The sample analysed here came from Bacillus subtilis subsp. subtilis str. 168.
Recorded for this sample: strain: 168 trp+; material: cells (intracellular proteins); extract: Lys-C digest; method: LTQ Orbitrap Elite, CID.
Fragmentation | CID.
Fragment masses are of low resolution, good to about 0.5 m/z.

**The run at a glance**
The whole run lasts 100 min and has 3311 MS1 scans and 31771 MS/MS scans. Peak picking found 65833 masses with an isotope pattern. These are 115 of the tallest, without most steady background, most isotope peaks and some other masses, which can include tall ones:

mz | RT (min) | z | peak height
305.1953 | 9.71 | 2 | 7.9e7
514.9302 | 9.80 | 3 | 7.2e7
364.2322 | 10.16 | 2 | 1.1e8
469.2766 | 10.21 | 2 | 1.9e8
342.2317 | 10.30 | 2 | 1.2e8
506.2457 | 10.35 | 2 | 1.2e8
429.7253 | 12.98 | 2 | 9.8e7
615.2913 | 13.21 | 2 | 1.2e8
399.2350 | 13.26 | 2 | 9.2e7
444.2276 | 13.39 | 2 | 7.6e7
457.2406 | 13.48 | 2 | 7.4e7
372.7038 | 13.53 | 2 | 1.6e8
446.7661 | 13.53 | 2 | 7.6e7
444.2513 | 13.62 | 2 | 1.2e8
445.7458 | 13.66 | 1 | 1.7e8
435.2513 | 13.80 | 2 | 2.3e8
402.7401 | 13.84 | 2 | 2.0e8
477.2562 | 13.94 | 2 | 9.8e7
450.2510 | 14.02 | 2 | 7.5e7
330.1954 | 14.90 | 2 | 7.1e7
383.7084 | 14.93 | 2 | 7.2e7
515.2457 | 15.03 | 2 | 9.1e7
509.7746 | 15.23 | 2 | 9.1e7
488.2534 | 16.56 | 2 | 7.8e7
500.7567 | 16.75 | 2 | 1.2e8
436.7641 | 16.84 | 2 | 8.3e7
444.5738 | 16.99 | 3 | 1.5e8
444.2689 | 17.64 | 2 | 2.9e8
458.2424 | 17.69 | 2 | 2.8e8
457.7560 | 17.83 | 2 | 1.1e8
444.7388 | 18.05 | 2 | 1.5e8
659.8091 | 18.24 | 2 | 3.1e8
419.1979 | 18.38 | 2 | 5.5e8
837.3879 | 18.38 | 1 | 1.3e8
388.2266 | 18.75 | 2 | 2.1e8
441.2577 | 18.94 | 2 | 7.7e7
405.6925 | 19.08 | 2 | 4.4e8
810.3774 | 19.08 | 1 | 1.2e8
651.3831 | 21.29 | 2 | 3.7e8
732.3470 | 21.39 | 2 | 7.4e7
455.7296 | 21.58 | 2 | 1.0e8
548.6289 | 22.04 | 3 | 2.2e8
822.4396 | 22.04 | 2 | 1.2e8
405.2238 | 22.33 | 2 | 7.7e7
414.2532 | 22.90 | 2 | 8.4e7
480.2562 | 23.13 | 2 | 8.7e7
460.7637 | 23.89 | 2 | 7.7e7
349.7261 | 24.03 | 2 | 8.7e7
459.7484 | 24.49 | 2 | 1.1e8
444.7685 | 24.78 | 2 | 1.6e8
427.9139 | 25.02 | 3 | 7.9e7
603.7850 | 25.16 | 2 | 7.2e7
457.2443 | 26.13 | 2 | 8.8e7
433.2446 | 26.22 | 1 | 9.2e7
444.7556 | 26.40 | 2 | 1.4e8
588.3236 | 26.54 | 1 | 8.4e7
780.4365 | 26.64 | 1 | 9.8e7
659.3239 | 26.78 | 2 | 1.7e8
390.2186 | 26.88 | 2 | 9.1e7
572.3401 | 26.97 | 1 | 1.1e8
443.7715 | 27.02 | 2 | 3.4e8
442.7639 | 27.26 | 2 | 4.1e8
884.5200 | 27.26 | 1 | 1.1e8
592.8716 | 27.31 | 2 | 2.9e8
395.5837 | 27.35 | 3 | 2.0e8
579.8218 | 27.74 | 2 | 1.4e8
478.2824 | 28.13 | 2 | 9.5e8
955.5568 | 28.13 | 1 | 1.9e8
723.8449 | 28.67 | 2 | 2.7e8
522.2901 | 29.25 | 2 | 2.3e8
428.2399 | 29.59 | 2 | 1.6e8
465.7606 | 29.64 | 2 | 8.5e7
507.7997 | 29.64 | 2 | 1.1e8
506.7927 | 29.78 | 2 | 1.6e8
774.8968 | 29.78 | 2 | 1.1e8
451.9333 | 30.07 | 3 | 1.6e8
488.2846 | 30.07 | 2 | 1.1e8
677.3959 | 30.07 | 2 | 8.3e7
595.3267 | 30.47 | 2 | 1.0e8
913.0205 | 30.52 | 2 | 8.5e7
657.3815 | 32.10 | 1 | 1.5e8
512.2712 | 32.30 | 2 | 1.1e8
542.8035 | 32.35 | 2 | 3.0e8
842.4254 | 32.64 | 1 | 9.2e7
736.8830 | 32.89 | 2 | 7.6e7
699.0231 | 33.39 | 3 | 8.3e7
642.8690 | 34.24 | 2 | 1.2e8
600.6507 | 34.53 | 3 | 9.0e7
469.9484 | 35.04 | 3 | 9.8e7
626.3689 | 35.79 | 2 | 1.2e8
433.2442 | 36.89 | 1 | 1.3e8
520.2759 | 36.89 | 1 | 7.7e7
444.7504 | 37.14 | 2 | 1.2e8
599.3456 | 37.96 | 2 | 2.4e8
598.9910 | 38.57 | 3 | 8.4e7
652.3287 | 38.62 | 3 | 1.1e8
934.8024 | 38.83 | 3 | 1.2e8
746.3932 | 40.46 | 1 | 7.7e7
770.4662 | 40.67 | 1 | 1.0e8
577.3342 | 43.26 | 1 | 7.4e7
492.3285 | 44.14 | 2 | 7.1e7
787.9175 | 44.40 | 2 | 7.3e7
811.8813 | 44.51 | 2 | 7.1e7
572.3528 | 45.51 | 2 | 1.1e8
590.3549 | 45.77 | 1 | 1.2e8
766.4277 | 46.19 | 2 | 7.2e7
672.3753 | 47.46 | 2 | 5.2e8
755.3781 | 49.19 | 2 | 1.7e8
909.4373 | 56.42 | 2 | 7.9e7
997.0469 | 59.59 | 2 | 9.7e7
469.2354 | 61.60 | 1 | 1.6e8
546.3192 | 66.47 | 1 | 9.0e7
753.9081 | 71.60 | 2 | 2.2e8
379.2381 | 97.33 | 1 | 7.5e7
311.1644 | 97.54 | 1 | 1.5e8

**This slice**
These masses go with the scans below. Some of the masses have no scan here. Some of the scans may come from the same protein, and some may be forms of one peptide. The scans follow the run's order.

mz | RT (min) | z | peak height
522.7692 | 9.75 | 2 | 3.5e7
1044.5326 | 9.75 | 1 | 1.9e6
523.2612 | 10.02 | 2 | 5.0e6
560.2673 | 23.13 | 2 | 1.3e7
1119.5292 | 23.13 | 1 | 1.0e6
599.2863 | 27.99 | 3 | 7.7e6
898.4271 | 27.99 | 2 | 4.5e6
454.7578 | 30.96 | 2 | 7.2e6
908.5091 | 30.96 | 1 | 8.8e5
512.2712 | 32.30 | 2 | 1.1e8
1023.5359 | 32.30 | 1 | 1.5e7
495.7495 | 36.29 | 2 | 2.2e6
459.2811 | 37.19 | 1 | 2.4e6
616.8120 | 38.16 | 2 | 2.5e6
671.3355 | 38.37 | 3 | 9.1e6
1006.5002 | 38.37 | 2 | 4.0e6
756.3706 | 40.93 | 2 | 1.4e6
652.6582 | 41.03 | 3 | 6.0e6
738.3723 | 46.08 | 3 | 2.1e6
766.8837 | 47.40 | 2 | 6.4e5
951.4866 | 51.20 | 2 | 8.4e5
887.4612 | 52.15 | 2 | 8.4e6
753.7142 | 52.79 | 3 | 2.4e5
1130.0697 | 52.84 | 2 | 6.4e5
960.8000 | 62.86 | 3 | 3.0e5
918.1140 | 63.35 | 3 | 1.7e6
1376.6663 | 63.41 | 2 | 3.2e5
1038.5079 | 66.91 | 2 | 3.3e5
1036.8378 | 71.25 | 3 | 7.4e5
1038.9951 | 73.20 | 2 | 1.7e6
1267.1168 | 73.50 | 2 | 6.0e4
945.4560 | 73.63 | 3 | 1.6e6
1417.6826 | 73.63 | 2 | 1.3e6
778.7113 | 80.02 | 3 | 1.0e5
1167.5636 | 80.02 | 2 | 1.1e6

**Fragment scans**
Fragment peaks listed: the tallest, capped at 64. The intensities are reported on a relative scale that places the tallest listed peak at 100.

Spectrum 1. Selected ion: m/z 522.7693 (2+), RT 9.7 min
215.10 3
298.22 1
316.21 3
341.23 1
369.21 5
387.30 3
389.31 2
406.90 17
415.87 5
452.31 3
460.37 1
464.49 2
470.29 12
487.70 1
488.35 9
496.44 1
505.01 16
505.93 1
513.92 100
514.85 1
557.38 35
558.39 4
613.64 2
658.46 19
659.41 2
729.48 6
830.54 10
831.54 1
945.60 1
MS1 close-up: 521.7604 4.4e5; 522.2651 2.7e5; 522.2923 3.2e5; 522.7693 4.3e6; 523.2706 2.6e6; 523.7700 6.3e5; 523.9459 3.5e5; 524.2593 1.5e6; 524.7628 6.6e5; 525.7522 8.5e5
Interpretation: VDTATPANQK
Confidence in the match: 99%
From: Flagellin (hag, P02968)
Peak identities: 389.31 [y3]; 557.38 [y5]; 658.46 [y6]; 729.48 [y7]; 830.54 [y8]; 415.87 [y8²⁺]; 215.10 [b2]; 316.21 [b3]; 387.30 [b4]; 488.35 [b5]; 406.90 [y8-H2O²⁺]; 298.22 [b3-H2O]; 369.21 [b4-H2O]; 470.29 [b5-H2O]; 513.92 [precursor-H2O²⁺]; 558.39 [y5 M+1]; 659.41 [y6 M+1]; 831.54 [y8 M+1]

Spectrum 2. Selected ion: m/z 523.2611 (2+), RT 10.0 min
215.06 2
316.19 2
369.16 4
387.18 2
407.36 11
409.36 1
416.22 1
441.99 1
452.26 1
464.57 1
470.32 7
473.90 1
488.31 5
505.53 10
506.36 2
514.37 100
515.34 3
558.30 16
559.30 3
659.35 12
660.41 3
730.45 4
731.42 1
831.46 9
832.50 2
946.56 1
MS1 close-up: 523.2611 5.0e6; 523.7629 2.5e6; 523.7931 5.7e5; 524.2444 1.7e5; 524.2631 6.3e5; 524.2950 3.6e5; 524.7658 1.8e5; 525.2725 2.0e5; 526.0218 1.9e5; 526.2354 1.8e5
Against scan 1, the neutral mass is about 0.98 Da heavier. Shared peaks include that scan's b3, b4 and b5.
Interpretation: VDTATPANQ(deam)K
Confidence in the match: 55%
Not ruled out: VDTATPAN(deam)QK, 40%
These differ only in where the modification sits.
From: Flagellin (hag, P02968)
Peak identities for the first candidate: 558.30 [y5]; 659.35 [y6]; 730.45 [y7]; 831.46 [y8]; 316.19 [b3]; 387.18 [b4]; 488.31 [b5]; 407.36 [y8-H2O²⁺]; 369.16 [b4-H2O]; 470.32 [b5-H2O]; 514.37 [precursor-H2O²⁺]; 559.30 [y5 M+1]; 660.41 [y6 M+1]; 731.42 [y7 M+1]; 832.50 [y8 M+1]

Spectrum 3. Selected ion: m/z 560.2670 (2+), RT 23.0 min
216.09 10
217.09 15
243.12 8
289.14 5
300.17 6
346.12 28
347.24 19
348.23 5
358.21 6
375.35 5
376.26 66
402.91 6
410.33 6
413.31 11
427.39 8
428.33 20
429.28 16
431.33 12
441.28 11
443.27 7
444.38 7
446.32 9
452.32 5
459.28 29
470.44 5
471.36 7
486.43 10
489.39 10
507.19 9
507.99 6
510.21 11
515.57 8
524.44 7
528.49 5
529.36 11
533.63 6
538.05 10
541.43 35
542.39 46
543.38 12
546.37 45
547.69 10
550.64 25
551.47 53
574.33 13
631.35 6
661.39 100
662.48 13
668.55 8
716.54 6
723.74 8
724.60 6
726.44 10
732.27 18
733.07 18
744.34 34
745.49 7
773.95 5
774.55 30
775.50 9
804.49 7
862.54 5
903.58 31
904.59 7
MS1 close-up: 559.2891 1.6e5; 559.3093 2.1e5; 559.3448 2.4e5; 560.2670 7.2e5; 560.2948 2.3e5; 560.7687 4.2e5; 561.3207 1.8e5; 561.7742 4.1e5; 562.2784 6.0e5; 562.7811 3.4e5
Interpretation: TDEIDGISNR
Confidence in the match: 99%
From: Flagellin (hag, P02968)
Peak identities: 289.14 [y2]; 376.26 [y3]; 489.39 [y4]; 546.37 [y5]; 661.39 [y6]; 774.55 [y7]; 903.58 [y8]; 452.32 [y8²⁺]; 217.09 [b2]; 346.12 [b3]; 459.28 [b4]; 574.33 [b5]; 631.35 [b6]; 744.34 [b7]; 358.21 [y3-H2O]; 471.36 [y4-H2O]; 529.36 [y5-NH3]; 441.28 [b4-H2O]; 726.44 [b7-H2O]; 431.33 [a4]; 551.47 [precursor-H2O²⁺]; 662.48 [y6 M+1]; 745.49 [b7 M+1]; 775.50 [y7 M+1]; 904.59 [y8 M+1]

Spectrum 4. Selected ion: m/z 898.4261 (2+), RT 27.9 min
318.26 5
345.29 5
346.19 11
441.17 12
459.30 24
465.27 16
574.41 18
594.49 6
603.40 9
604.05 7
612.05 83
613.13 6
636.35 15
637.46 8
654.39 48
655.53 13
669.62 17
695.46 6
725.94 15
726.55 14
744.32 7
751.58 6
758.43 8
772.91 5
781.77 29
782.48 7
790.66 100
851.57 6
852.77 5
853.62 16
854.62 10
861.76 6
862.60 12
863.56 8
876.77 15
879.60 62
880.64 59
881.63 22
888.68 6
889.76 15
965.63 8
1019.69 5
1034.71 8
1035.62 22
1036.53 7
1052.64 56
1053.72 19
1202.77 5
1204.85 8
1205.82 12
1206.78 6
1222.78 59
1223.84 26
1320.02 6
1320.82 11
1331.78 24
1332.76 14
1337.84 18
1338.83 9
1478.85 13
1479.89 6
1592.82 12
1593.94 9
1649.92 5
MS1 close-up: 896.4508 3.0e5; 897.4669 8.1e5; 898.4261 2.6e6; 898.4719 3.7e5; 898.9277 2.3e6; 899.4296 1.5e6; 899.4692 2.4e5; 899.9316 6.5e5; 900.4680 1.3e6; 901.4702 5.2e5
Compared with scan 3, the neutral mass is about 676.32 Da heavier. Shared peaks include scan 3's b3, b4 and b5. Moved by the same mass, divided by the ion's charge: that scan's y2 to 965.63 (y8 here), y3 to 1052.64 (y9 here), y5 to 1222.78 (y11 here), y6 to 1337.84 (y12 here), y8²⁺ to 790.66 (y14²⁺ here).
Interpretation: TDEIDGISNRTEFNGK
Confidence in the match: 99%
From: Flagellin (hag, P02968)
Peak identities: 465.27 [y4]; 594.49 [y5]; 695.46 [y6]; 851.57 [y7]; 965.63 [y8]; 1052.64 [y9]; 1222.78 [y11]; 612.05 [y11²⁺]; 1337.84 [y12]; 669.62 [y12²⁺]; 725.94 [y13²⁺]; 790.66 [y14²⁺]; 346.19 [b3]; 459.30 [b4]; 574.41 [b5]; 1202.77 [b11]; 1331.78 [b12]; 1478.85 [b13]; 1592.82 [b14]; 1649.92 [b15]; 1034.71 [y9-H2O]; 1035.62 [y9-NH3]; 1204.85 [y11-H2O]; 1205.82 [y11-NH3]; 1320.82 [y12-NH3]; 781.77 [y14-H2O²⁺]; 603.40 [a6]; 889.76 [precursor-H2O²⁺]; 1036.53 [y9-NH3 M+1]; 1053.72 [y9 M+1]; 1206.78 [y11-NH3 M+1]; 1223.84 [y11 M+1]; 1332.76 [b12 M+1]; 1338.83 [y12 M+1]; 1479.89 [b13 M+1]; 1593.94 [b14 M+1]

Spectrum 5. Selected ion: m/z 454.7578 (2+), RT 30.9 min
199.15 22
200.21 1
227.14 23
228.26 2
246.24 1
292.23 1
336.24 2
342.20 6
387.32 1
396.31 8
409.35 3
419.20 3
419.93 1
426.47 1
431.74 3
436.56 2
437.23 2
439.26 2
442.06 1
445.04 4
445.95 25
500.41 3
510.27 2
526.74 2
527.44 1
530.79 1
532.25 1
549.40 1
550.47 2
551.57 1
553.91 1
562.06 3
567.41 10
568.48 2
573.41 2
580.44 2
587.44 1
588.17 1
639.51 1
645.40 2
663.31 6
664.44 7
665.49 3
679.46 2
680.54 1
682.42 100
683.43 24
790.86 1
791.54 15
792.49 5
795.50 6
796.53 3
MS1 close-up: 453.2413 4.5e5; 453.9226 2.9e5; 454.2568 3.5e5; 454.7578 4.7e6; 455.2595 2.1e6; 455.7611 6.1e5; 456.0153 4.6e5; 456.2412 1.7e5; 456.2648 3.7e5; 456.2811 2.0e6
Interpretation: LLDGTYKV
Confidence in the match: 99%
From: Flagellin (hag, P02968)
Peak identities: 409.35 [y3]; 567.41 [y5]; 682.42 [y6]; 795.50 [y7]; 227.14 [b2]; 342.20 [b3]; 500.41 [b5]; 663.31 [b6]; 791.54 [b7]; 396.31 [b7²⁺]; 664.44 [y6-H2O]; 645.40 [b6-H2O]; 199.15 [a2]; 445.95 [precursor-H2O²⁺]; 568.48 [y5 M+1]; 665.49 [y6-H2O M+1]; 683.43 [y6 M+1]; 792.49 [b7 M+1]; 796.53 [y7 M+1]

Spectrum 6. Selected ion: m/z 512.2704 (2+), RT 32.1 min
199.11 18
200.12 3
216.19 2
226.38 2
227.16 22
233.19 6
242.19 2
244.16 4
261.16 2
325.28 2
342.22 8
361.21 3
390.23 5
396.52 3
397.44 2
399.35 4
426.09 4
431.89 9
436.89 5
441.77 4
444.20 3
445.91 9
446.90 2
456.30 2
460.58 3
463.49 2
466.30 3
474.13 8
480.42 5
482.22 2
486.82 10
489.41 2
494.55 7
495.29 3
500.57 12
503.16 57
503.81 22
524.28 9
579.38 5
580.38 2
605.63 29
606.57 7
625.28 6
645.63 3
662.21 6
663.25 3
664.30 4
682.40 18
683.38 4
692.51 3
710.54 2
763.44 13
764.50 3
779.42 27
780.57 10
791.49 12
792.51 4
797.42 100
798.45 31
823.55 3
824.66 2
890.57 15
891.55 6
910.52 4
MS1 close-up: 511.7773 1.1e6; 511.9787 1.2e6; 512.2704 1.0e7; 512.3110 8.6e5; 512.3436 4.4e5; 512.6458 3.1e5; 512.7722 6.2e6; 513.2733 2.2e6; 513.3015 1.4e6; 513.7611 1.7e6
Against scan 5, the neutral mass is about 115.03 Da heavier. The peaks in common include scan 5's b2, b3 and b7. Shifted by that mass: scan 5's y3 to 524.28 (y4 here), y5 to 682.40 (y6 here), y6 to 797.42 (y7 here), y7 to 910.52 (y8 here).
Interpretation: LLDGTYKVD
Confidence in the match: 99%
From: Flagellin (hag, P02968)
Peak identities: 233.19 [y2]; 361.21 [y3]; 524.28 [y4]; 625.28 [y5]; 682.40 [y6]; 797.42 [y7]; 910.52 [y8]; 227.16 [b2]; 342.22 [b3]; 791.49 [b7]; 890.57 [b8]; 445.91 [b8²⁺]; 664.30 [y6-H2O]; 779.42 [y7-H2O]; 482.22 [b5-H2O]; 199.11 [a2]; 503.16 [precursor-H2O²⁺]; 683.38 [y6 M+1]; 780.57 [y7-H2O M+1]; 792.51 [b7 M+1]; 798.45 [y7 M+1]; 891.55 [b8 M+1]

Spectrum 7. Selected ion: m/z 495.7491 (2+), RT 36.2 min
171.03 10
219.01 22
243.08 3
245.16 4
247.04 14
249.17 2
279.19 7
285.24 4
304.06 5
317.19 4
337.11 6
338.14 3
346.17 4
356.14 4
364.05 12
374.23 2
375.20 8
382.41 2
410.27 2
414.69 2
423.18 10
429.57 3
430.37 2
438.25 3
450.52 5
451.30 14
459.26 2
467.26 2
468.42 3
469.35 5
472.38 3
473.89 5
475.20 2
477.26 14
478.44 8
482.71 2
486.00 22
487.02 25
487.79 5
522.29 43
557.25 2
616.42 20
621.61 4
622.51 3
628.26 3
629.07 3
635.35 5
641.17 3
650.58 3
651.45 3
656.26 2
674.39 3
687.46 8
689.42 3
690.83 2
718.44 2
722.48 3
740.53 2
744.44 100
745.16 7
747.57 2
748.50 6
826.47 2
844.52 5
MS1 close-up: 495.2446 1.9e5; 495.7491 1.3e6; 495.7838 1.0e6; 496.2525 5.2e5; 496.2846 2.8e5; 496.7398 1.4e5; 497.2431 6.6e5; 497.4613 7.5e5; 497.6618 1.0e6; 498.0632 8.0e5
Interpretation: DMGADALGIK
Confidence in the match: 99%
From: Flagellin (hag, P02968)
Peak identities: 317.19 [y3]; 430.37 [y4]; 616.42 [y6]; 687.46 [y7]; 744.44 [y8]; 247.04 [b2]; 304.06 [b3]; 375.20 [b4]; 674.39 [b7]; 844.52 [b9]; 364.05 [y8-H2O²⁺]; 656.26 [b7-H2O]; 826.47 [b9-H2O]; 219.01 [a2]; 487.02 [precursor-H2O²⁺]

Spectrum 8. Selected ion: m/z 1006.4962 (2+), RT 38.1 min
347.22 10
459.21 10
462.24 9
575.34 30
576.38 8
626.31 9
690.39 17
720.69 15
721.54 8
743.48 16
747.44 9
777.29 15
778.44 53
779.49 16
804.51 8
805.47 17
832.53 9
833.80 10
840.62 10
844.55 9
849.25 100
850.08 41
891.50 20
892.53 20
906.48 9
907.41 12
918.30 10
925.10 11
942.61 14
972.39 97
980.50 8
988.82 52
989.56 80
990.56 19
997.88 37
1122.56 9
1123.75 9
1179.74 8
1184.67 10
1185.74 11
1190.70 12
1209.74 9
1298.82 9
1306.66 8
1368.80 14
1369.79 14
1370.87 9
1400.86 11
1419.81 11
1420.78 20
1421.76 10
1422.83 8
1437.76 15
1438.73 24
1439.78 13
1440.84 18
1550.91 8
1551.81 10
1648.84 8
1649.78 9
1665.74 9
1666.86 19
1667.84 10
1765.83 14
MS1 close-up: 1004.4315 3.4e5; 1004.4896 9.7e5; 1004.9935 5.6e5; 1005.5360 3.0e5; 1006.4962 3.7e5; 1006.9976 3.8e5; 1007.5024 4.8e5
Interpretation: EADGSIAALH(cam)SVNDLDVTK
Confidence in the match: 90%
From: Flagellin (hag, P02968)
Peak identities: 347.22 [y3]; 462.24 [y4]; 575.34 [y5]; 690.39 [y6]; 804.51 [y7]; 1184.67 [y10]; 1368.80 [y12]; 720.69 [y13²⁺]; 777.29 [y14²⁺]; 849.25 [y16²⁺]; 906.48 [y17²⁺]; 1437.76 [b14]; 1550.91 [b15]; 1665.74 [b16]; 626.31 [b7-H2O]; 1190.70 [b12-H2O]; 1419.81 [b14-H2O]; 1420.78 [b14-NH3]; 1648.84 [b16-NH3]; 997.88 [precursor-H2O²⁺]; 576.38 [y5 M+1]; 1369.79 [y12 M+1]; 1421.76 [b14-NH3 M+1]; 1551.81 [b15 M+1]; 1649.78 [b16-NH3 M+1]

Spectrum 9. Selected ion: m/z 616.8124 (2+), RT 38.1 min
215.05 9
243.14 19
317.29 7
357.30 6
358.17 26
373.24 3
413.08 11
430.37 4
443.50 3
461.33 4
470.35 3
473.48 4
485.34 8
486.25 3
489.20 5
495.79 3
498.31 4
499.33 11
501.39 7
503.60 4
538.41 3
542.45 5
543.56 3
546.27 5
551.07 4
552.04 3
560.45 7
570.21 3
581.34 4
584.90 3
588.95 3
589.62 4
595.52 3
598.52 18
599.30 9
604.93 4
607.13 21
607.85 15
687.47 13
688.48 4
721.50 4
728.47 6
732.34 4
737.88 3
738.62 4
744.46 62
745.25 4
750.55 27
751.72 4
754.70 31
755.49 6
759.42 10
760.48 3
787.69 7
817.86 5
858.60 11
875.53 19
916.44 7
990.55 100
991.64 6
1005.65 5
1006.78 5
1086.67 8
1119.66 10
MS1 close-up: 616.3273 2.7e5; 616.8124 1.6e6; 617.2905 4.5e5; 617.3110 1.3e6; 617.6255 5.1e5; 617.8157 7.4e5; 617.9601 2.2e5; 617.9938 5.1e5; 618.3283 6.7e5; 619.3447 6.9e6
Against scan 7, the neutral mass is about 242.13 Da heavier. Shared peaks include that scan's y3, y4, y7 and y8. Moved by the same mass: that scan's b2 to 489.20 (b4 here), b3 to 546.27 (b5 here), b7 to 916.44 (b9 here), b9 to 1086.67 (b11 here).
Interpretation: IEDMGADALGIK
Confidence in the match: 99%
From: Flagellin (hag, P02968)
Peak identities: 317.29 [y3]; 430.37 [y4]; 501.39 [y5]; 687.47 [y7]; 744.46 [y8]; 875.53 [y9]; 990.55 [y10]; 495.79 [y10²⁺]; 1119.66 [y11]; 560.45 [y11²⁺]; 243.14 [b2]; 358.17 [b3]; 489.20 [b4]; 546.27 [b5]; 732.34 [b7]; 916.44 [b9]; 1086.67 [b11]; 215.05 [a2]; 461.33 [a4]; 607.85 [precursor-H2O²⁺]; 688.48 [y7 M+1]; 991.64 [y10 M+1]

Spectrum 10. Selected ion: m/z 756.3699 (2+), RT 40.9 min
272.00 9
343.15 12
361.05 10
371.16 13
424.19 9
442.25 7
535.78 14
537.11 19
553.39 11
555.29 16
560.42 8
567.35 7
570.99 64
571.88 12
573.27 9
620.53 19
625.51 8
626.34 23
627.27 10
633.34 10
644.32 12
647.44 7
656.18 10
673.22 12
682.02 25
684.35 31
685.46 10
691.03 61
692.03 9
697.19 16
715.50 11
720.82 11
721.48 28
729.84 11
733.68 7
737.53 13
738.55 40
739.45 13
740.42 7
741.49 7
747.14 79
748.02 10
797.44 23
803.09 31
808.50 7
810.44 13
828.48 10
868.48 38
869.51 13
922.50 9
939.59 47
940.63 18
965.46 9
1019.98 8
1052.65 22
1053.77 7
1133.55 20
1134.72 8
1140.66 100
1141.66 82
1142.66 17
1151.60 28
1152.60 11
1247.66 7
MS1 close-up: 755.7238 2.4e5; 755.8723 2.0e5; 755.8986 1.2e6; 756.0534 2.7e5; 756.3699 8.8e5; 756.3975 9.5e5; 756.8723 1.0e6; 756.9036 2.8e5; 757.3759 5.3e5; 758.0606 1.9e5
Interpretation: EADGSIAALHSVNDL
Confidence in the match: 99%
From: Flagellin (hag, P02968)
Peak identities: 361.05 [y3]; 684.35 [y6]; 797.44 [y7]; 868.48 [y8]; 939.59 [y9]; 1052.65 [y10]; 573.27 [b6]; 644.32 [b7]; 715.50 [b8]; 828.48 [b9]; 965.46 [b10]; 1151.60 [b12]; 633.34 [b13²⁺]; 691.03 [b14²⁺]; 343.15 [y3-H2O]; 922.50 [y9-NH3]; 647.44 [y13-H2O²⁺]; 555.29 [b6-H2O]; 626.34 [b7-H2O]; 810.44 [b9-H2O]; 1133.55 [b12-H2O]; 567.35 [b12-H2O²⁺]; 1247.66 [b13-H2O]; 747.14 [precursor-H2O²⁺]; 627.27 [b7-H2O M+1]; 685.46 [y6 M+1]; 869.51 [y8 M+1]; 940.63 [y9 M+1]; 1053.77 [y10 M+1]; 1134.72 [b12-H2O M+1]; 1152.60 [b12 M+1]

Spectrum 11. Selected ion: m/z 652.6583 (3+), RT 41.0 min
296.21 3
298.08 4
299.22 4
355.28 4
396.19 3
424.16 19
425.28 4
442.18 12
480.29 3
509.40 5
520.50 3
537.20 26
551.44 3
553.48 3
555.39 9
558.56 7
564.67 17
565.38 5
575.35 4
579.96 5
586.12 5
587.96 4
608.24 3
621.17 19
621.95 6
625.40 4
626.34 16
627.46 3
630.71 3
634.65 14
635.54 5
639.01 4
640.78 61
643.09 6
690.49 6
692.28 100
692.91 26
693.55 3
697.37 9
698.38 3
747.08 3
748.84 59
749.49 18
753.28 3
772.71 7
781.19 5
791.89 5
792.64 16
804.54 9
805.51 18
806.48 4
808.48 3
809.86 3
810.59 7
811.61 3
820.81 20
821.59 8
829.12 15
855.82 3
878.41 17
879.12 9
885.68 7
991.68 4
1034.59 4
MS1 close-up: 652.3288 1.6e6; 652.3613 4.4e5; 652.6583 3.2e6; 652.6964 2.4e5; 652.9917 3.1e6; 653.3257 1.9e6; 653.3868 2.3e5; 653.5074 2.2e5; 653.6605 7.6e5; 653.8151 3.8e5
Compared with scan 8, the neutral mass is about 56.02 Da lighter. The peaks in common include that scan's y5 and y6. Moved by the same mass, divided by the ion's charge: scan 8's y13²⁺ to 692.28, y14²⁺ to 748.84, y16²⁺ to 820.81, y17²⁺ to 878.41.
Interpretation: EADGSIAALHSVN(deam)DLDVTK
Confidence in the match: 90%
From: Flagellin (hag, P02968)
Peak identities: 575.35 [y5]; 690.49 [y6]; 564.67 [y10²⁺]; 621.17 [y11²⁺]; 692.28 [y13²⁺]; 748.84 [y14²⁺]; 792.64 [y15²⁺]; 820.81 [y16²⁺]; 878.41 [y17²⁺]; 298.08 [b3-H2O]; 442.18 [b5-H2O]; 626.34 [b7-H2O]; 697.37 [b8-H2O]; 805.51 [y7 or b16²⁺]; 627.46 [b7-H2O M+1]; 698.38 [b8-H2O M+1]

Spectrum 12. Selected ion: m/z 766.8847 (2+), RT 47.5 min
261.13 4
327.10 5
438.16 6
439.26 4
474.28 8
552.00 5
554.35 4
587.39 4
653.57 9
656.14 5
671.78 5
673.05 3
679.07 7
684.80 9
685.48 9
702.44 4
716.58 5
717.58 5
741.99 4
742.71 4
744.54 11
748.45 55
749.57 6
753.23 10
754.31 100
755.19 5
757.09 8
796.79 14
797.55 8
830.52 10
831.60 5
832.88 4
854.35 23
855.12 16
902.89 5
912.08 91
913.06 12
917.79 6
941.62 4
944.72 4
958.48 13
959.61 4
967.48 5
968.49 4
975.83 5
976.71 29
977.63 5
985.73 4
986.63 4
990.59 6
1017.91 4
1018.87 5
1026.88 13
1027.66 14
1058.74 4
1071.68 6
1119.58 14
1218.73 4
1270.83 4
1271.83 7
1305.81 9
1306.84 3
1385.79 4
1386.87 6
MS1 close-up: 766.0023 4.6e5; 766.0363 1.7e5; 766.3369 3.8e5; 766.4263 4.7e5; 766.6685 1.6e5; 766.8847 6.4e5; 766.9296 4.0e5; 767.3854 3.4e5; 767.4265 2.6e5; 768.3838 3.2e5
Against scan 9, this peptide measures about 300.14 Da heavier. The peaks in common include that scan's y8, y10 and y11.
Interpretation: SVNIEDMGADALGIK
Confidence in the match: 65%
Not ruled out: M(ox)NYMKAENLKFK, 15%
More than one peptide fits the precursor and some of the fragments.
From: Flagellin (hag, P02968), if the peptide is right
Peak identities for the first candidate: 744.54 [y8]; 990.59 [y10]; 1119.58 [y11]

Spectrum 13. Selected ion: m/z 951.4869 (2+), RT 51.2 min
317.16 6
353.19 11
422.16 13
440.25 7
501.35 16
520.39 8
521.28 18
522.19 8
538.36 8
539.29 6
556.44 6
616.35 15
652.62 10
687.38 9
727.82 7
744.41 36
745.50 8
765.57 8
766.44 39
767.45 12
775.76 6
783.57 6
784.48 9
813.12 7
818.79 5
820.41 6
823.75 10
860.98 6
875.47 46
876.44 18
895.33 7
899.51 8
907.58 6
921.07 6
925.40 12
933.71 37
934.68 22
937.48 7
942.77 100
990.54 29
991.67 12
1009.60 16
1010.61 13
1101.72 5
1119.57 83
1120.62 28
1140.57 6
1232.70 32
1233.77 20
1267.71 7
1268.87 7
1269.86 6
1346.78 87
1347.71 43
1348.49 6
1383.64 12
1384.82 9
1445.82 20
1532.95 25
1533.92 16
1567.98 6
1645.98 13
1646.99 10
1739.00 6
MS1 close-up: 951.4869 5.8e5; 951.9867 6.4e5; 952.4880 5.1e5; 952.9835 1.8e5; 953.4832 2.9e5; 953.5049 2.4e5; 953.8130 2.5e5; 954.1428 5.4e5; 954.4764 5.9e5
Compared with scan 9, this peptide measures about 669.35 Da heavier. Recurring here: scan 9's y3, y5, y7, y8, y9, y10 and y11.
Interpretation: QQISVNIEDMGADALGIK
Confidence in the match: 99%
From: Flagellin (hag, P02968)
Peak identities: 317.16 [y3]; 501.35 [y5]; 616.35 [y6]; 687.38 [y7]; 744.41 [y8]; 875.47 [y9]; 990.54 [y10]; 1119.57 [y11]; 1232.70 [y12]; 1346.78 [y13]; 1445.82 [y14]; 1532.95 [y15]; 1645.98 [y16]; 823.75 [y16²⁺]; 556.44 [b5]; 783.57 [b7]; 353.19 [b3-NH3]; 440.25 [b4-NH3]; 538.36 [b5-H2O]; 765.57 [b7-H2O]; 766.44 [b7-NH3]; 1009.60 [b9-H2O]; 1140.57 [b10-H2O]; 1383.64 [b13-H2O]; 1739.00 [b17-NH3]; 942.77 [precursor-H2O²⁺]; 745.50 [y8 M+1]; 767.45 [b7-NH3 M+1]; 876.44 [y9 M+1]; 991.67 [y10 M+1]; 1010.61 [b9-H2O M+1]; 1120.62 [y11 M+1]; 1233.77 [y12 M+1]; 1347.71 [y13 M+1]; 1384.82 [b13-H2O M+1]; 1533.92 [y15 M+1]; 1646.99 [y16 M+1]

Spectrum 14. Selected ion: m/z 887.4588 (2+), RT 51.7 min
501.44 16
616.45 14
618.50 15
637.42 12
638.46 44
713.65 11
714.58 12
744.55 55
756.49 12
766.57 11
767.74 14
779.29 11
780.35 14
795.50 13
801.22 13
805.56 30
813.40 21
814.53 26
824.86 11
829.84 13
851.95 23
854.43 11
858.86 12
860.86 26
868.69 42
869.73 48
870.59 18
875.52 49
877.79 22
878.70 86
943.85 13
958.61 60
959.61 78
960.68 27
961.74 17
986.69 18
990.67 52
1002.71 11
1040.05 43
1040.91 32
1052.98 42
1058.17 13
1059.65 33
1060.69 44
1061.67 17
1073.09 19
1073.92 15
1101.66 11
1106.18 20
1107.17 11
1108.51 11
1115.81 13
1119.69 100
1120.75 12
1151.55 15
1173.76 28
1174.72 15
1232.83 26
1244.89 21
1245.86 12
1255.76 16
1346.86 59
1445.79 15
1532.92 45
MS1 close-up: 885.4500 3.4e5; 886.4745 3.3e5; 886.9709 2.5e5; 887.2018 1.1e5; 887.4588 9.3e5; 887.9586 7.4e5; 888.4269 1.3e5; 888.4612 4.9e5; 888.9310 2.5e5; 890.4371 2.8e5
Compared with scan 13, the neutral mass is about 128.06 Da lighter. The peaks in common include that scan's y8, y9, y10, y11, y12, y13, y14 and y15.
Interpretation: QISVNIEDMGADALGIK
Confidence in the match: 99%
From: Flagellin (hag, P02968)
Peak identities: 501.44 [y5]; 616.45 [y6]; 744.55 [y8]; 875.52 [y9]; 990.67 [y10]; 1119.69 [y11]; 1232.83 [y12]; 1346.86 [y13]; 1445.79 [y14]; 1532.92 [y15]; 1101.66 [y11-H2O]; 637.42 [b6-H2O]; 638.46 [b6-NH3]; 766.57 [b7-H2O]; 1255.76 [b12-H2O]; 756.49 [a7]; 878.70 [precursor-H2O²⁺]; 1120.75 [y11 M+1]

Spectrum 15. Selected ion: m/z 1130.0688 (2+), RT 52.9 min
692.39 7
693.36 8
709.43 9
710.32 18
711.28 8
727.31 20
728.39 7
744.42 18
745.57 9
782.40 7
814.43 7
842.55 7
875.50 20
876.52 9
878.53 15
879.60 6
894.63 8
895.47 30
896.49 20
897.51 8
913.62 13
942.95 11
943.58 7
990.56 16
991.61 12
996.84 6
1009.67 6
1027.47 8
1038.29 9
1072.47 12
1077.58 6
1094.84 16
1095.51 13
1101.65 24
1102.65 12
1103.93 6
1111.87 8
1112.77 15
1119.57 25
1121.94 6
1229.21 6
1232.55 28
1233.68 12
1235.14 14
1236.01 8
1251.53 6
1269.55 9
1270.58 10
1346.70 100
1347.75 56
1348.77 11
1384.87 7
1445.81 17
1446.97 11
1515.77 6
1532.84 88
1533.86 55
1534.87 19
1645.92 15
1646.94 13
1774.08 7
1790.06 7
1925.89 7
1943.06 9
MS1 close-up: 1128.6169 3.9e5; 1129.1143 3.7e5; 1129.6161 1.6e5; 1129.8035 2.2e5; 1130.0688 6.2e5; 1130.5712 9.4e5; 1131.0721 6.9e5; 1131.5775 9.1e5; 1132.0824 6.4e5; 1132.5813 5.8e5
Compared with scan 13, the neutral mass is about 357.16 Da heavier. The peaks in common include that scan's y9, y10, y11, y12, y13, y14, y15 and y16. Moved by the same mass: scan 13's b5 to 913.62 (b9 here).
Interpretation: ANATQQISVNIEDMGADALGIK
Confidence in the match: 99%
From: Flagellin (hag, P02968)
Peak identities: 744.42 [y8]; 875.50 [y9]; 990.56 [y10]; 1119.57 [y11]; 1232.55 [y12]; 1346.70 [y13]; 1445.81 [y14]; 1532.84 [y15]; 1645.92 [y16]; 1774.08 [y17]; 1094.84 [y21²⁺]; 727.31 [b7]; 814.43 [b8]; 913.62 [b9]; 1027.47 [b10]; 1269.55 [b12]; 1384.87 [b13]; 1943.06 [b19]; 1101.65 [y11-H2O]; 878.53 [y17-H2O²⁺]; 709.43 [b7-H2O]; 710.32 [b7-NH3]; 895.47 [b9-H2O]; 1009.67 [b10-H2O]; 1251.53 [b12-H2O]; 1925.89 [b19-NH3]; 711.28 [b7-NH3 M+1]; 728.39 [b7 M+1]; 745.57 [y8 M+1]; 876.52 [y9 M+1]; 991.61 [y10 M+1]; 1102.65 [y11-H2O M+1]; 1233.68 [y12 M+1]; 1347.75 [y13 M+1]; 1446.97 [y14 M+1]; 1533.86 [y15 M+1]; 1646.94 [y16 M+1]

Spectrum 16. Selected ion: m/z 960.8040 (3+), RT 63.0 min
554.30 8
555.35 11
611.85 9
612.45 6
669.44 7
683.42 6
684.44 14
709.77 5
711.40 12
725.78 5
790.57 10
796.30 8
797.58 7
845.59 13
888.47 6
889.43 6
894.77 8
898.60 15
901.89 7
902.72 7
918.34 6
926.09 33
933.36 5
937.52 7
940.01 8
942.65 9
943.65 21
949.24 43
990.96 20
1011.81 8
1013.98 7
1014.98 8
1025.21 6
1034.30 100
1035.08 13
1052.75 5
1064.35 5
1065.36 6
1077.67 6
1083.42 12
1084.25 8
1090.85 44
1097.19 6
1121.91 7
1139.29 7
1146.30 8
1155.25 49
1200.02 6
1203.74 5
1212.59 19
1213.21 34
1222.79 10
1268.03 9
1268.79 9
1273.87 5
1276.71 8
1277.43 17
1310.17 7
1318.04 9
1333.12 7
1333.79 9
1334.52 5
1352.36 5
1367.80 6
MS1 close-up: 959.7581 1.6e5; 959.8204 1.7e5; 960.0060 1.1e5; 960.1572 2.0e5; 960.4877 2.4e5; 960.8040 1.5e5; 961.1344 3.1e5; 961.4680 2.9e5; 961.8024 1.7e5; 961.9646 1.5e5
Relative to scan 4, this peptide measures about 1084.55 Da heavier. Recurring here: that scan's y11, y11²⁺, y12²⁺, y13²⁺ and y14²⁺.
Interpretation: QSIQDEISALTDEIDGISNRTEFNGK
Confidence in the match: 99%
From: Flagellin (hag, P02968)
Peak identities: 1222.79 [y11]; 611.85 [y11²⁺]; 669.44 [y12²⁺]; 725.78 [y13²⁺]; 790.57 [y14²⁺]; 898.60 [y16²⁺]; 990.96 [y18²⁺]; 1034.30 [y19²⁺]; 1090.85 [y20²⁺]; 1155.25 [y21²⁺]; 1212.59 [y22²⁺]; 1276.71 [y23²⁺]; 1333.12 [y24²⁺]; 554.30 [b5-H2O]; 555.35 [b5-NH3]; 796.30 [b7-H2O]

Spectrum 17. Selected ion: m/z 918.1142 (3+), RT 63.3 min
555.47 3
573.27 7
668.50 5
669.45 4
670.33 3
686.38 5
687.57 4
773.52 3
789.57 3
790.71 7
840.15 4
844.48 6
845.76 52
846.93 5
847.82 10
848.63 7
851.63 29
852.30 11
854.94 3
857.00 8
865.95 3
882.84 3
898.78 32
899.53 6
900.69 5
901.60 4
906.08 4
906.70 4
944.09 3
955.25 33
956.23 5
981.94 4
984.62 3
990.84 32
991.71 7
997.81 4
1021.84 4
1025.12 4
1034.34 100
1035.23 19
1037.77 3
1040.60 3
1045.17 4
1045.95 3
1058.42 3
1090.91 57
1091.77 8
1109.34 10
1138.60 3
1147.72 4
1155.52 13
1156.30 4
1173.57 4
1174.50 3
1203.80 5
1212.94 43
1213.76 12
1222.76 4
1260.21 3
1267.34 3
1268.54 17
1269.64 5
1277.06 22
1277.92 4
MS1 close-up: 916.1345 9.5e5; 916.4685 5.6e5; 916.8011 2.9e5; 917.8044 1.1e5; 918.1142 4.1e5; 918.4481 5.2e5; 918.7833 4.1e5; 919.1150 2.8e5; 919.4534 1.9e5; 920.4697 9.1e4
Compared with scan 16, the neutral mass is about 128.07 Da lighter. Shared peaks include scan 16's y11, y16²⁺, y18²⁺, y19²⁺, y20²⁺, y22²⁺ and y23²⁺.
Interpretation: SIQDEISALTDEIDGISNRTEFNGK
Confidence in the match: 99%
From: Flagellin (hag, P02968)
Peak identities: 1222.76 [y11]; 847.82 [y15²⁺]; 898.78 [y16²⁺]; 955.25 [y17²⁺]; 990.84 [y18²⁺]; 1034.34 [y19²⁺]; 1090.91 [y20²⁺]; 1212.94 [y22²⁺]; 1277.06 [y23²⁺]; 573.27 [b5]; 686.38 [b6]; 773.52 [b7]; 844.48 [b8]; 1173.57 [b11]; 1040.60 [b10-H2O]; 851.63 [y7 or y23³⁺]; 1155.52 [b11-H2O or y21²⁺]; 1174.50 [b11 M+1]

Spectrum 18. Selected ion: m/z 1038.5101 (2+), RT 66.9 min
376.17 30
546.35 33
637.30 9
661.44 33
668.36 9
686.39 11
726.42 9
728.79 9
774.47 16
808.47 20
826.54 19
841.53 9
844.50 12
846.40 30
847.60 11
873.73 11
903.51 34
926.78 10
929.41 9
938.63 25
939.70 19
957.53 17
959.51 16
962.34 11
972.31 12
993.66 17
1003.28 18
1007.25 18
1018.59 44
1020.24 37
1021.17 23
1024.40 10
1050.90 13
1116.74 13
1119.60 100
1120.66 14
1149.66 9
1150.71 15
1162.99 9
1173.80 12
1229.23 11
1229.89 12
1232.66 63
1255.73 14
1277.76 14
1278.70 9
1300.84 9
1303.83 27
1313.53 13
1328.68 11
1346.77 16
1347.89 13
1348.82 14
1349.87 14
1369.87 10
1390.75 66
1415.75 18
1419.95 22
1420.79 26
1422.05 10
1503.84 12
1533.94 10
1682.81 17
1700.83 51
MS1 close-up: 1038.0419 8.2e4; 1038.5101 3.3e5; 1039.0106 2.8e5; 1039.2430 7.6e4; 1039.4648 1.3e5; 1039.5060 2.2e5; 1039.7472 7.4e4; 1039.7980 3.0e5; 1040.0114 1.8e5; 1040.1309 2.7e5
Relative to scan 17, the neutral mass is about 676.32 Da lighter. Shared peaks include scan 17's b6 and b8. Moved by the same mass, divided by the ion's charge: scan 17's y11 to 546.35 (y5 here), y23²⁺ to 938.63 (y17²⁺ here).
Interpretation: SIQDEISALTDEIDGISNR
Confidence in the match: 99%
From: Flagellin (hag, P02968)
Peak identities: 376.17 [y3]; 546.35 [y5]; 661.44 [y6]; 774.47 [y7]; 903.51 [y8]; 1018.59 [y9]; 1119.60 [y10]; 1232.66 [y11]; 1303.83 [y12]; 1390.75 [y13]; 1503.84 [y14]; 938.63 [y17²⁺]; 686.39 [b6]; 844.50 [b8]; 957.53 [b9]; 1415.75 [b13]; 1700.83 [b16]; 668.36 [b6-H2O]; 826.54 [b8-H2O]; 1682.81 [b16-H2O]; 1120.66 [y10 M+1]

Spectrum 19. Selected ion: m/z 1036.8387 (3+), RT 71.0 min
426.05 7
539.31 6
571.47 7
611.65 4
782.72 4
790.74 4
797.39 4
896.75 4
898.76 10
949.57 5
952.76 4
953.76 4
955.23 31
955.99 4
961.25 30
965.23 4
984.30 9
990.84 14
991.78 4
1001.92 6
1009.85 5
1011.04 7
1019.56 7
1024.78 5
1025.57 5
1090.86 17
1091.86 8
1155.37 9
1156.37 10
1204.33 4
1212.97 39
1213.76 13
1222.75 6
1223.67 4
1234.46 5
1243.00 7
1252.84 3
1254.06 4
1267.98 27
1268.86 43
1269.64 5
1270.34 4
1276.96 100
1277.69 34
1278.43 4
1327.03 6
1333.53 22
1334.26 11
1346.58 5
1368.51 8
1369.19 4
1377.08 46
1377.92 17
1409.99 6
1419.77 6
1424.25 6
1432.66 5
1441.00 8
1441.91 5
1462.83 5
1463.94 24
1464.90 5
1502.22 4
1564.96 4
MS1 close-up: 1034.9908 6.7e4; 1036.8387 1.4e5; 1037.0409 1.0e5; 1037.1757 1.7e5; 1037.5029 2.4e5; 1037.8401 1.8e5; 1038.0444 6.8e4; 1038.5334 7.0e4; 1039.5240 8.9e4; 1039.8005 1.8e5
Relative to scan 16, this peptide measures about 228.10 Da heavier. The peaks in common include scan 16's y11, y16²⁺, y18²⁺, y20²⁺, y21²⁺, y22²⁺, y23²⁺ and y24²⁺.
Interpretation: DLQSIQDEISALTDEIDGISNRTEFNGK
Confidence in the match: 99%
From: Flagellin (hag, P02968)
Peak identities: 1222.75 [y11]; 898.76 [y16²⁺]; 955.23 [y17²⁺]; 990.84 [y18²⁺]; 1090.86 [y20²⁺]; 1155.37 [y21²⁺]; 1212.97 [y22²⁺]; 1276.96 [y23²⁺]; 1333.53 [y24²⁺]; 1377.08 [y25²⁺]; 1441.00 [y26²⁺]; 961.25 [y26³⁺]; 539.31 [b5-H2O]; 1267.98 [y23-H2O²⁺ or y23-NH3²⁺]; 1223.67 [y11 M+1]

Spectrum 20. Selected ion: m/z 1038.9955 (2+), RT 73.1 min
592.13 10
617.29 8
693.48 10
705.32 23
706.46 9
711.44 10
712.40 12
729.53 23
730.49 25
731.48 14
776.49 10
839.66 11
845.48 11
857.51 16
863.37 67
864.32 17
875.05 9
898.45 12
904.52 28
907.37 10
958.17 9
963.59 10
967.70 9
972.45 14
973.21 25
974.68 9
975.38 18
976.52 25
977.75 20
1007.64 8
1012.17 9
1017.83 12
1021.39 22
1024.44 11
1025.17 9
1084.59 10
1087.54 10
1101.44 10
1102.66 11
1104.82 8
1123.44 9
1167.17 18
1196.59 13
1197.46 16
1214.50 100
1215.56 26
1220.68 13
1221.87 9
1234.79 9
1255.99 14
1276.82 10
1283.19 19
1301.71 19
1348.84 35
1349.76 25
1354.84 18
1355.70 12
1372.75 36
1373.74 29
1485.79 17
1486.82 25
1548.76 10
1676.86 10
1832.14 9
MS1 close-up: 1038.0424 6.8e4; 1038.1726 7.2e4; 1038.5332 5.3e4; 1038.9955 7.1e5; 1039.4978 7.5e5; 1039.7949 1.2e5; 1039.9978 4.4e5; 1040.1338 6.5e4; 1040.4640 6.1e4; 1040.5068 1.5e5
Interpretation: ATDLQSIQDEISALTDEID
Confidence in the match: 99%
From: Flagellin (hag, P02968)
Peak identities: 705.32 [y6]; 776.49 [y7]; 863.37 [y8]; 976.52 [y9]; 1220.68 [y11]; 1348.84 [y12]; 1548.76 [y14]; 1676.86 [y15]; 729.53 [b7]; 857.51 [b8]; 972.45 [b9]; 1101.44 [b10]; 1214.50 [b11]; 1301.71 [b12]; 1372.75 [b13]; 1485.79 [b14]; 845.48 [y8-H2O]; 1087.54 [y10-H2O]; 711.44 [b7-H2O]; 712.40 [b7-NH3]; 1084.59 [b10-NH3]; 1196.59 [b11-H2O]; 706.46 [y6 M+1]; 864.32 [y8 M+1]; 1215.56 [b11 M+1]; 1221.87 [y11 M+1]; 1349.76 [y12 M+1]; 1373.74 [b13 M+1]

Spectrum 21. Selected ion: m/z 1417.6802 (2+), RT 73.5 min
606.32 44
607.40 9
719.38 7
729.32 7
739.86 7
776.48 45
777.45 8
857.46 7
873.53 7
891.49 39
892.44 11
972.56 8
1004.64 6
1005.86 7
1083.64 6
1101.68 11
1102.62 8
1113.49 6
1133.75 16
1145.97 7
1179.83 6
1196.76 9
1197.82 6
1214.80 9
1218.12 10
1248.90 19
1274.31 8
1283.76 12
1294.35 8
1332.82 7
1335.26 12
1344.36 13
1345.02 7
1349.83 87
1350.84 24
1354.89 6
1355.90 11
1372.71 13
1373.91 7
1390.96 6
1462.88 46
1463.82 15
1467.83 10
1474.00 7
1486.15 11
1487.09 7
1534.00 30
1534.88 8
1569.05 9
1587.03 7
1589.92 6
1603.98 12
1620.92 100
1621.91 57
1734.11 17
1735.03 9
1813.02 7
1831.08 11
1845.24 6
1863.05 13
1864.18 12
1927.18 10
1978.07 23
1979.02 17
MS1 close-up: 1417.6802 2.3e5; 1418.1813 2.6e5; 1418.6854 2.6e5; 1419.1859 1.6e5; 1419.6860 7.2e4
Against scan 20, the neutral mass is about 757.37 Da heavier. Shared peaks include scan 20's b7, b8, b9, b10, b11, b13 and b14. Shifted by that mass: scan 20's y6 to 1462.88 (y13 here), y7 to 1534.00 (y14 here), y8 to 1620.92 (y15 here), y9 to 1734.11 (y16 here), y11 to 1978.07 (y18 here).
Interpretation: ATDLQSIQDEISALTDEIDGISNRTE
Confidence in the match: 99%
From: Flagellin (hag, P02968)
Peak identities: 606.32 [y5]; 719.38 [y6]; 776.48 [y7]; 891.49 [y8]; 1004.64 [y9]; 1133.75 [y10]; 1248.90 [y11]; 1349.83 [y12]; 1462.88 [y13]; 1534.00 [y14]; 1620.92 [y15]; 1734.11 [y16]; 1863.05 [y17]; 1978.07 [y18]; 1274.31 [y23²⁺]; 729.32 [b7]; 857.46 [b8]; 972.56 [b9]; 1101.68 [b10]; 1214.80 [b11]; 1372.71 [b13]; 1486.15 [b14]; 1587.03 [b15]; 1831.08 [b17]; 1344.36 [b25²⁺]; 873.53 [y8-H2O]; 1332.82 [y12-NH3]; 1603.98 [y15-NH3]; 1845.24 [y17-H2O]; 1083.64 [b10-H2O]; 1196.76 [b11-H2O]; 1283.76 [b12-H2O]; 1354.89 [b13-H2O]; 1355.90 [b13-NH3]; 1467.83 [b14-H2O]; 1569.05 [b15-H2O]; 1813.02 [b17-H2O]; 1927.18 [b18-NH3]; 607.40 [y5 M+1]; 777.45 [y7 M+1]; 892.44 [y8 M+1]; 1102.62 [b10 M+1]; 1350.84 [y12 M+1]; 1373.91 [b13 M+1]; 1463.82 [y13 M+1]; 1487.09 [b14 M+1]; 1534.88 [y14 M+1]; 1621.91 [y15 M+1]; 1735.03 [y16 M+1]; 1864.18 [y17 M+1]; 1979.02 [y18 M+1]

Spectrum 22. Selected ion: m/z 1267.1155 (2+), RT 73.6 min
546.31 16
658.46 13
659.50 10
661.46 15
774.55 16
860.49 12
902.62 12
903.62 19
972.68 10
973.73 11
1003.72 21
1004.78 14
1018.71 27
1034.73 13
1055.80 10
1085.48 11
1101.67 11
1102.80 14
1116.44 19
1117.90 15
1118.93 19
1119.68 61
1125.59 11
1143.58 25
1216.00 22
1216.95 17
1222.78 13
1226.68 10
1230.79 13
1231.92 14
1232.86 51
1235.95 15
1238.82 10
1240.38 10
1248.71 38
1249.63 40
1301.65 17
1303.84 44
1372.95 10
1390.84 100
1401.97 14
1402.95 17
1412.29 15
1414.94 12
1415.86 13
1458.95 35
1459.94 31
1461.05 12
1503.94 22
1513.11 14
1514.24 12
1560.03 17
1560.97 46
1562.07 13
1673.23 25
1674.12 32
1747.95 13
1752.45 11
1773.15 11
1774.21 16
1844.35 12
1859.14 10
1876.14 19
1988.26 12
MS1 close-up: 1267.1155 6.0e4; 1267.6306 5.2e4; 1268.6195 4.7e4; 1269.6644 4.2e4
Against scan 18, the neutral mass is about 457.21 Da heavier. The peaks in common include that scan's y7, y8, y9, y10, y11, y12, y13 and y14. Moved by the same mass: scan 18's b6 to 1143.58 (b10 here), b8 to 1301.65 (b12 here), b9 to 1414.94 (b13 here).
Interpretation: TDLQSIQDEISALTDEIDGISNR
Confidence in the match: 99%
From: Flagellin (hag, P02968)
Peak identities: 546.31 [y5]; 661.46 [y6]; 774.55 [y7]; 903.62 [y8]; 1018.71 [y9]; 1119.68 [y10]; 1232.86 [y11]; 1303.84 [y12]; 1390.84 [y13]; 1503.94 [y14]; 1747.95 [y16]; 1876.14 [y17]; 658.46 [b6]; 1143.58 [b10]; 1230.79 [b11]; 1301.65 [b12]; 1414.94 [b13]; 1988.26 [b18]; 1101.67 [y10-H2O]; 1125.59 [b10-H2O]; 1102.80 [y20²⁺ or y10-NH3]

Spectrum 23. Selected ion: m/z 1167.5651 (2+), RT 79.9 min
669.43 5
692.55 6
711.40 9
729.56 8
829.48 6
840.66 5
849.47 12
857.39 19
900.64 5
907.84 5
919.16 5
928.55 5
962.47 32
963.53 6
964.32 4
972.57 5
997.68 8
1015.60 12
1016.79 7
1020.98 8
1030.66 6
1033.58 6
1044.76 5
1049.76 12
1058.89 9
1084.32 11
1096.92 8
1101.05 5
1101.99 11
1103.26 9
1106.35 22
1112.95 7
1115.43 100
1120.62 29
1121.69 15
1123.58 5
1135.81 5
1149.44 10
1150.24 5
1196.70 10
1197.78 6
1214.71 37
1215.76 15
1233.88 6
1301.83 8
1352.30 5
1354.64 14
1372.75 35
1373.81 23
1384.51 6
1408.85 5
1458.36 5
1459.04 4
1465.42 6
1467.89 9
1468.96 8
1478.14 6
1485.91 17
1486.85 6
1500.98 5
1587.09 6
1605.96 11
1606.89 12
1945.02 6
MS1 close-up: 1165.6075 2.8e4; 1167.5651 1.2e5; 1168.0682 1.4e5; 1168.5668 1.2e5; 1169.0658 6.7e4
Compared with scan 20, the neutral mass is about 257.14 Da heavier. Recurring here: that scan's b7, b8, b9, b11, b12, b13 and b14. Moved by the same mass: scan 20's y6 to 962.47 (y9 here), y7 to 1033.58 (y10 here), y8 to 1120.62 (y11 here), y9 to 1233.88 (y12 here), y12 to 1605.96 (y15 here).
Interpretation: ATDLQSIQDEISALTDEIDGIS
Confidence in the match: 90%
From: Flagellin (hag, P02968)
Peak identities: 849.47 [y8]; 962.47 [y9]; 1033.58 [y10]; 1120.62 [y11]; 1233.88 [y12]; 1605.96 [y15]; 729.56 [b7]; 857.39 [b8]; 972.57 [b9]; 1214.71 [b11]; 1301.83 [b12]; 1372.75 [b13]; 1485.91 [b14]; 1015.60 [y10-H2O]; 711.40 [b7-H2O]; 840.66 [b8-NH3]; 1084.32 [b10-NH3]; 1196.70 [b11-H2O]; 1354.64 [b13-H2O]; 1467.89 [b14-H2O]; 829.48 [a8]; 963.53 [y9 M+1]; 1016.79 [y10-H2O M+1]; 1121.69 [y11 M+1]; 1215.76 [b11 M+1]; 1373.81 [b13 M+1]; 1468.96 [b14-H2O M+1]; 1486.85 [b14 M+1]; 1606.89 [y15 M+1]

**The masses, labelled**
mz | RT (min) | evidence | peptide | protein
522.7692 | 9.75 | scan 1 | VDTATPANQK | hag
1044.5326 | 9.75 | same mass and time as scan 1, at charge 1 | VDTATPANQK | hag
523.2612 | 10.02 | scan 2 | VDTATPANQ(deam)K (site uncertain) | hag
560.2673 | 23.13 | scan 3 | TDEIDGISNR | hag
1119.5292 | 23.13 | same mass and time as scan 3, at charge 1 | TDEIDGISNR | hag
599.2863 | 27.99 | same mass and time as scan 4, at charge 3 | TDEIDGISNRTEFNGK | hag
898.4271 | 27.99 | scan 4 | TDEIDGISNRTEFNGK | hag
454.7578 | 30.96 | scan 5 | LLDGTYKV | hag
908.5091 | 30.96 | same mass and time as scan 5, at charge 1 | LLDGTYKV | hag
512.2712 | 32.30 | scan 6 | LLDGTYKVD | hag
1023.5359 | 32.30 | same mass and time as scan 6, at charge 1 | LLDGTYKVD | hag
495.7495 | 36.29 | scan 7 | DMGADALGIK | hag
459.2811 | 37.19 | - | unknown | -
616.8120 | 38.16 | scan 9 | IEDMGADALGIK | hag
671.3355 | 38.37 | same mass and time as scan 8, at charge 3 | EADGSIAALH(cam)SVNDLDVTK | hag
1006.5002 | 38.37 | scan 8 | EADGSIAALH(cam)SVNDLDVTK | hag
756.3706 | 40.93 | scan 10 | EADGSIAALHSVNDL | hag
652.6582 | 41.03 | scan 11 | EADGSIAALHSVN(deam)DLDVTK | hag
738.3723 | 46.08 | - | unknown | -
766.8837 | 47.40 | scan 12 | SVNIEDMGADALGIK (uncertain) | hag, if the peptide is right
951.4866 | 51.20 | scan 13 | QQISVNIEDMGADALGIK | hag
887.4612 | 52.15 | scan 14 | QISVNIEDMGADALGIK | hag
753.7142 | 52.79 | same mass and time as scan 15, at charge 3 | ANATQQISVNIEDMGADALGIK | hag
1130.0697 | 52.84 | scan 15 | ANATQQISVNIEDMGADALGIK | hag
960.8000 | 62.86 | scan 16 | QSIQDEISALTDEIDGISNRTEFNGK | hag
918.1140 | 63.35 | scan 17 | SIQDEISALTDEIDGISNRTEFNGK | hag
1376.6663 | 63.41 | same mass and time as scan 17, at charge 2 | SIQDEISALTDEIDGISNRTEFNGK | hag
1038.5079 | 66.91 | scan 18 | SIQDEISALTDEIDGISNR | hag
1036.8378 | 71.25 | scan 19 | DLQSIQDEISALTDEIDGISNRTEFNGK | hag
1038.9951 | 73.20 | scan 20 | ATDLQSIQDEISALTDEID | hag
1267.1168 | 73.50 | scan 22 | TDLQSIQDEISALTDEIDGISNR | hag
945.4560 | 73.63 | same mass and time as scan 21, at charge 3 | ATDLQSIQDEISALTDEIDGISNRTE | hag
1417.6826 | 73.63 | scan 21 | ATDLQSIQDEISALTDEIDGISNRTE | hag
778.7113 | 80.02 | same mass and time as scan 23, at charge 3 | ATDLQSIQDEISALTDEIDGIS | hag
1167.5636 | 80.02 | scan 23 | ATDLQSIQDEISALTDEIDGIS | hag

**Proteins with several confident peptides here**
- Scans 1, 2, 3, 4, 5, 6, 7, 8, 9, 10, 11, 13, 14, 15, 16, 17, 18, 19, 20, 21, 22 and 23: 20 peptides of Flagellin (hag, P02968). These scans cover residues 106-135, 137-153 and 161-201 of its 304 residues. Scan 12 may belong here too.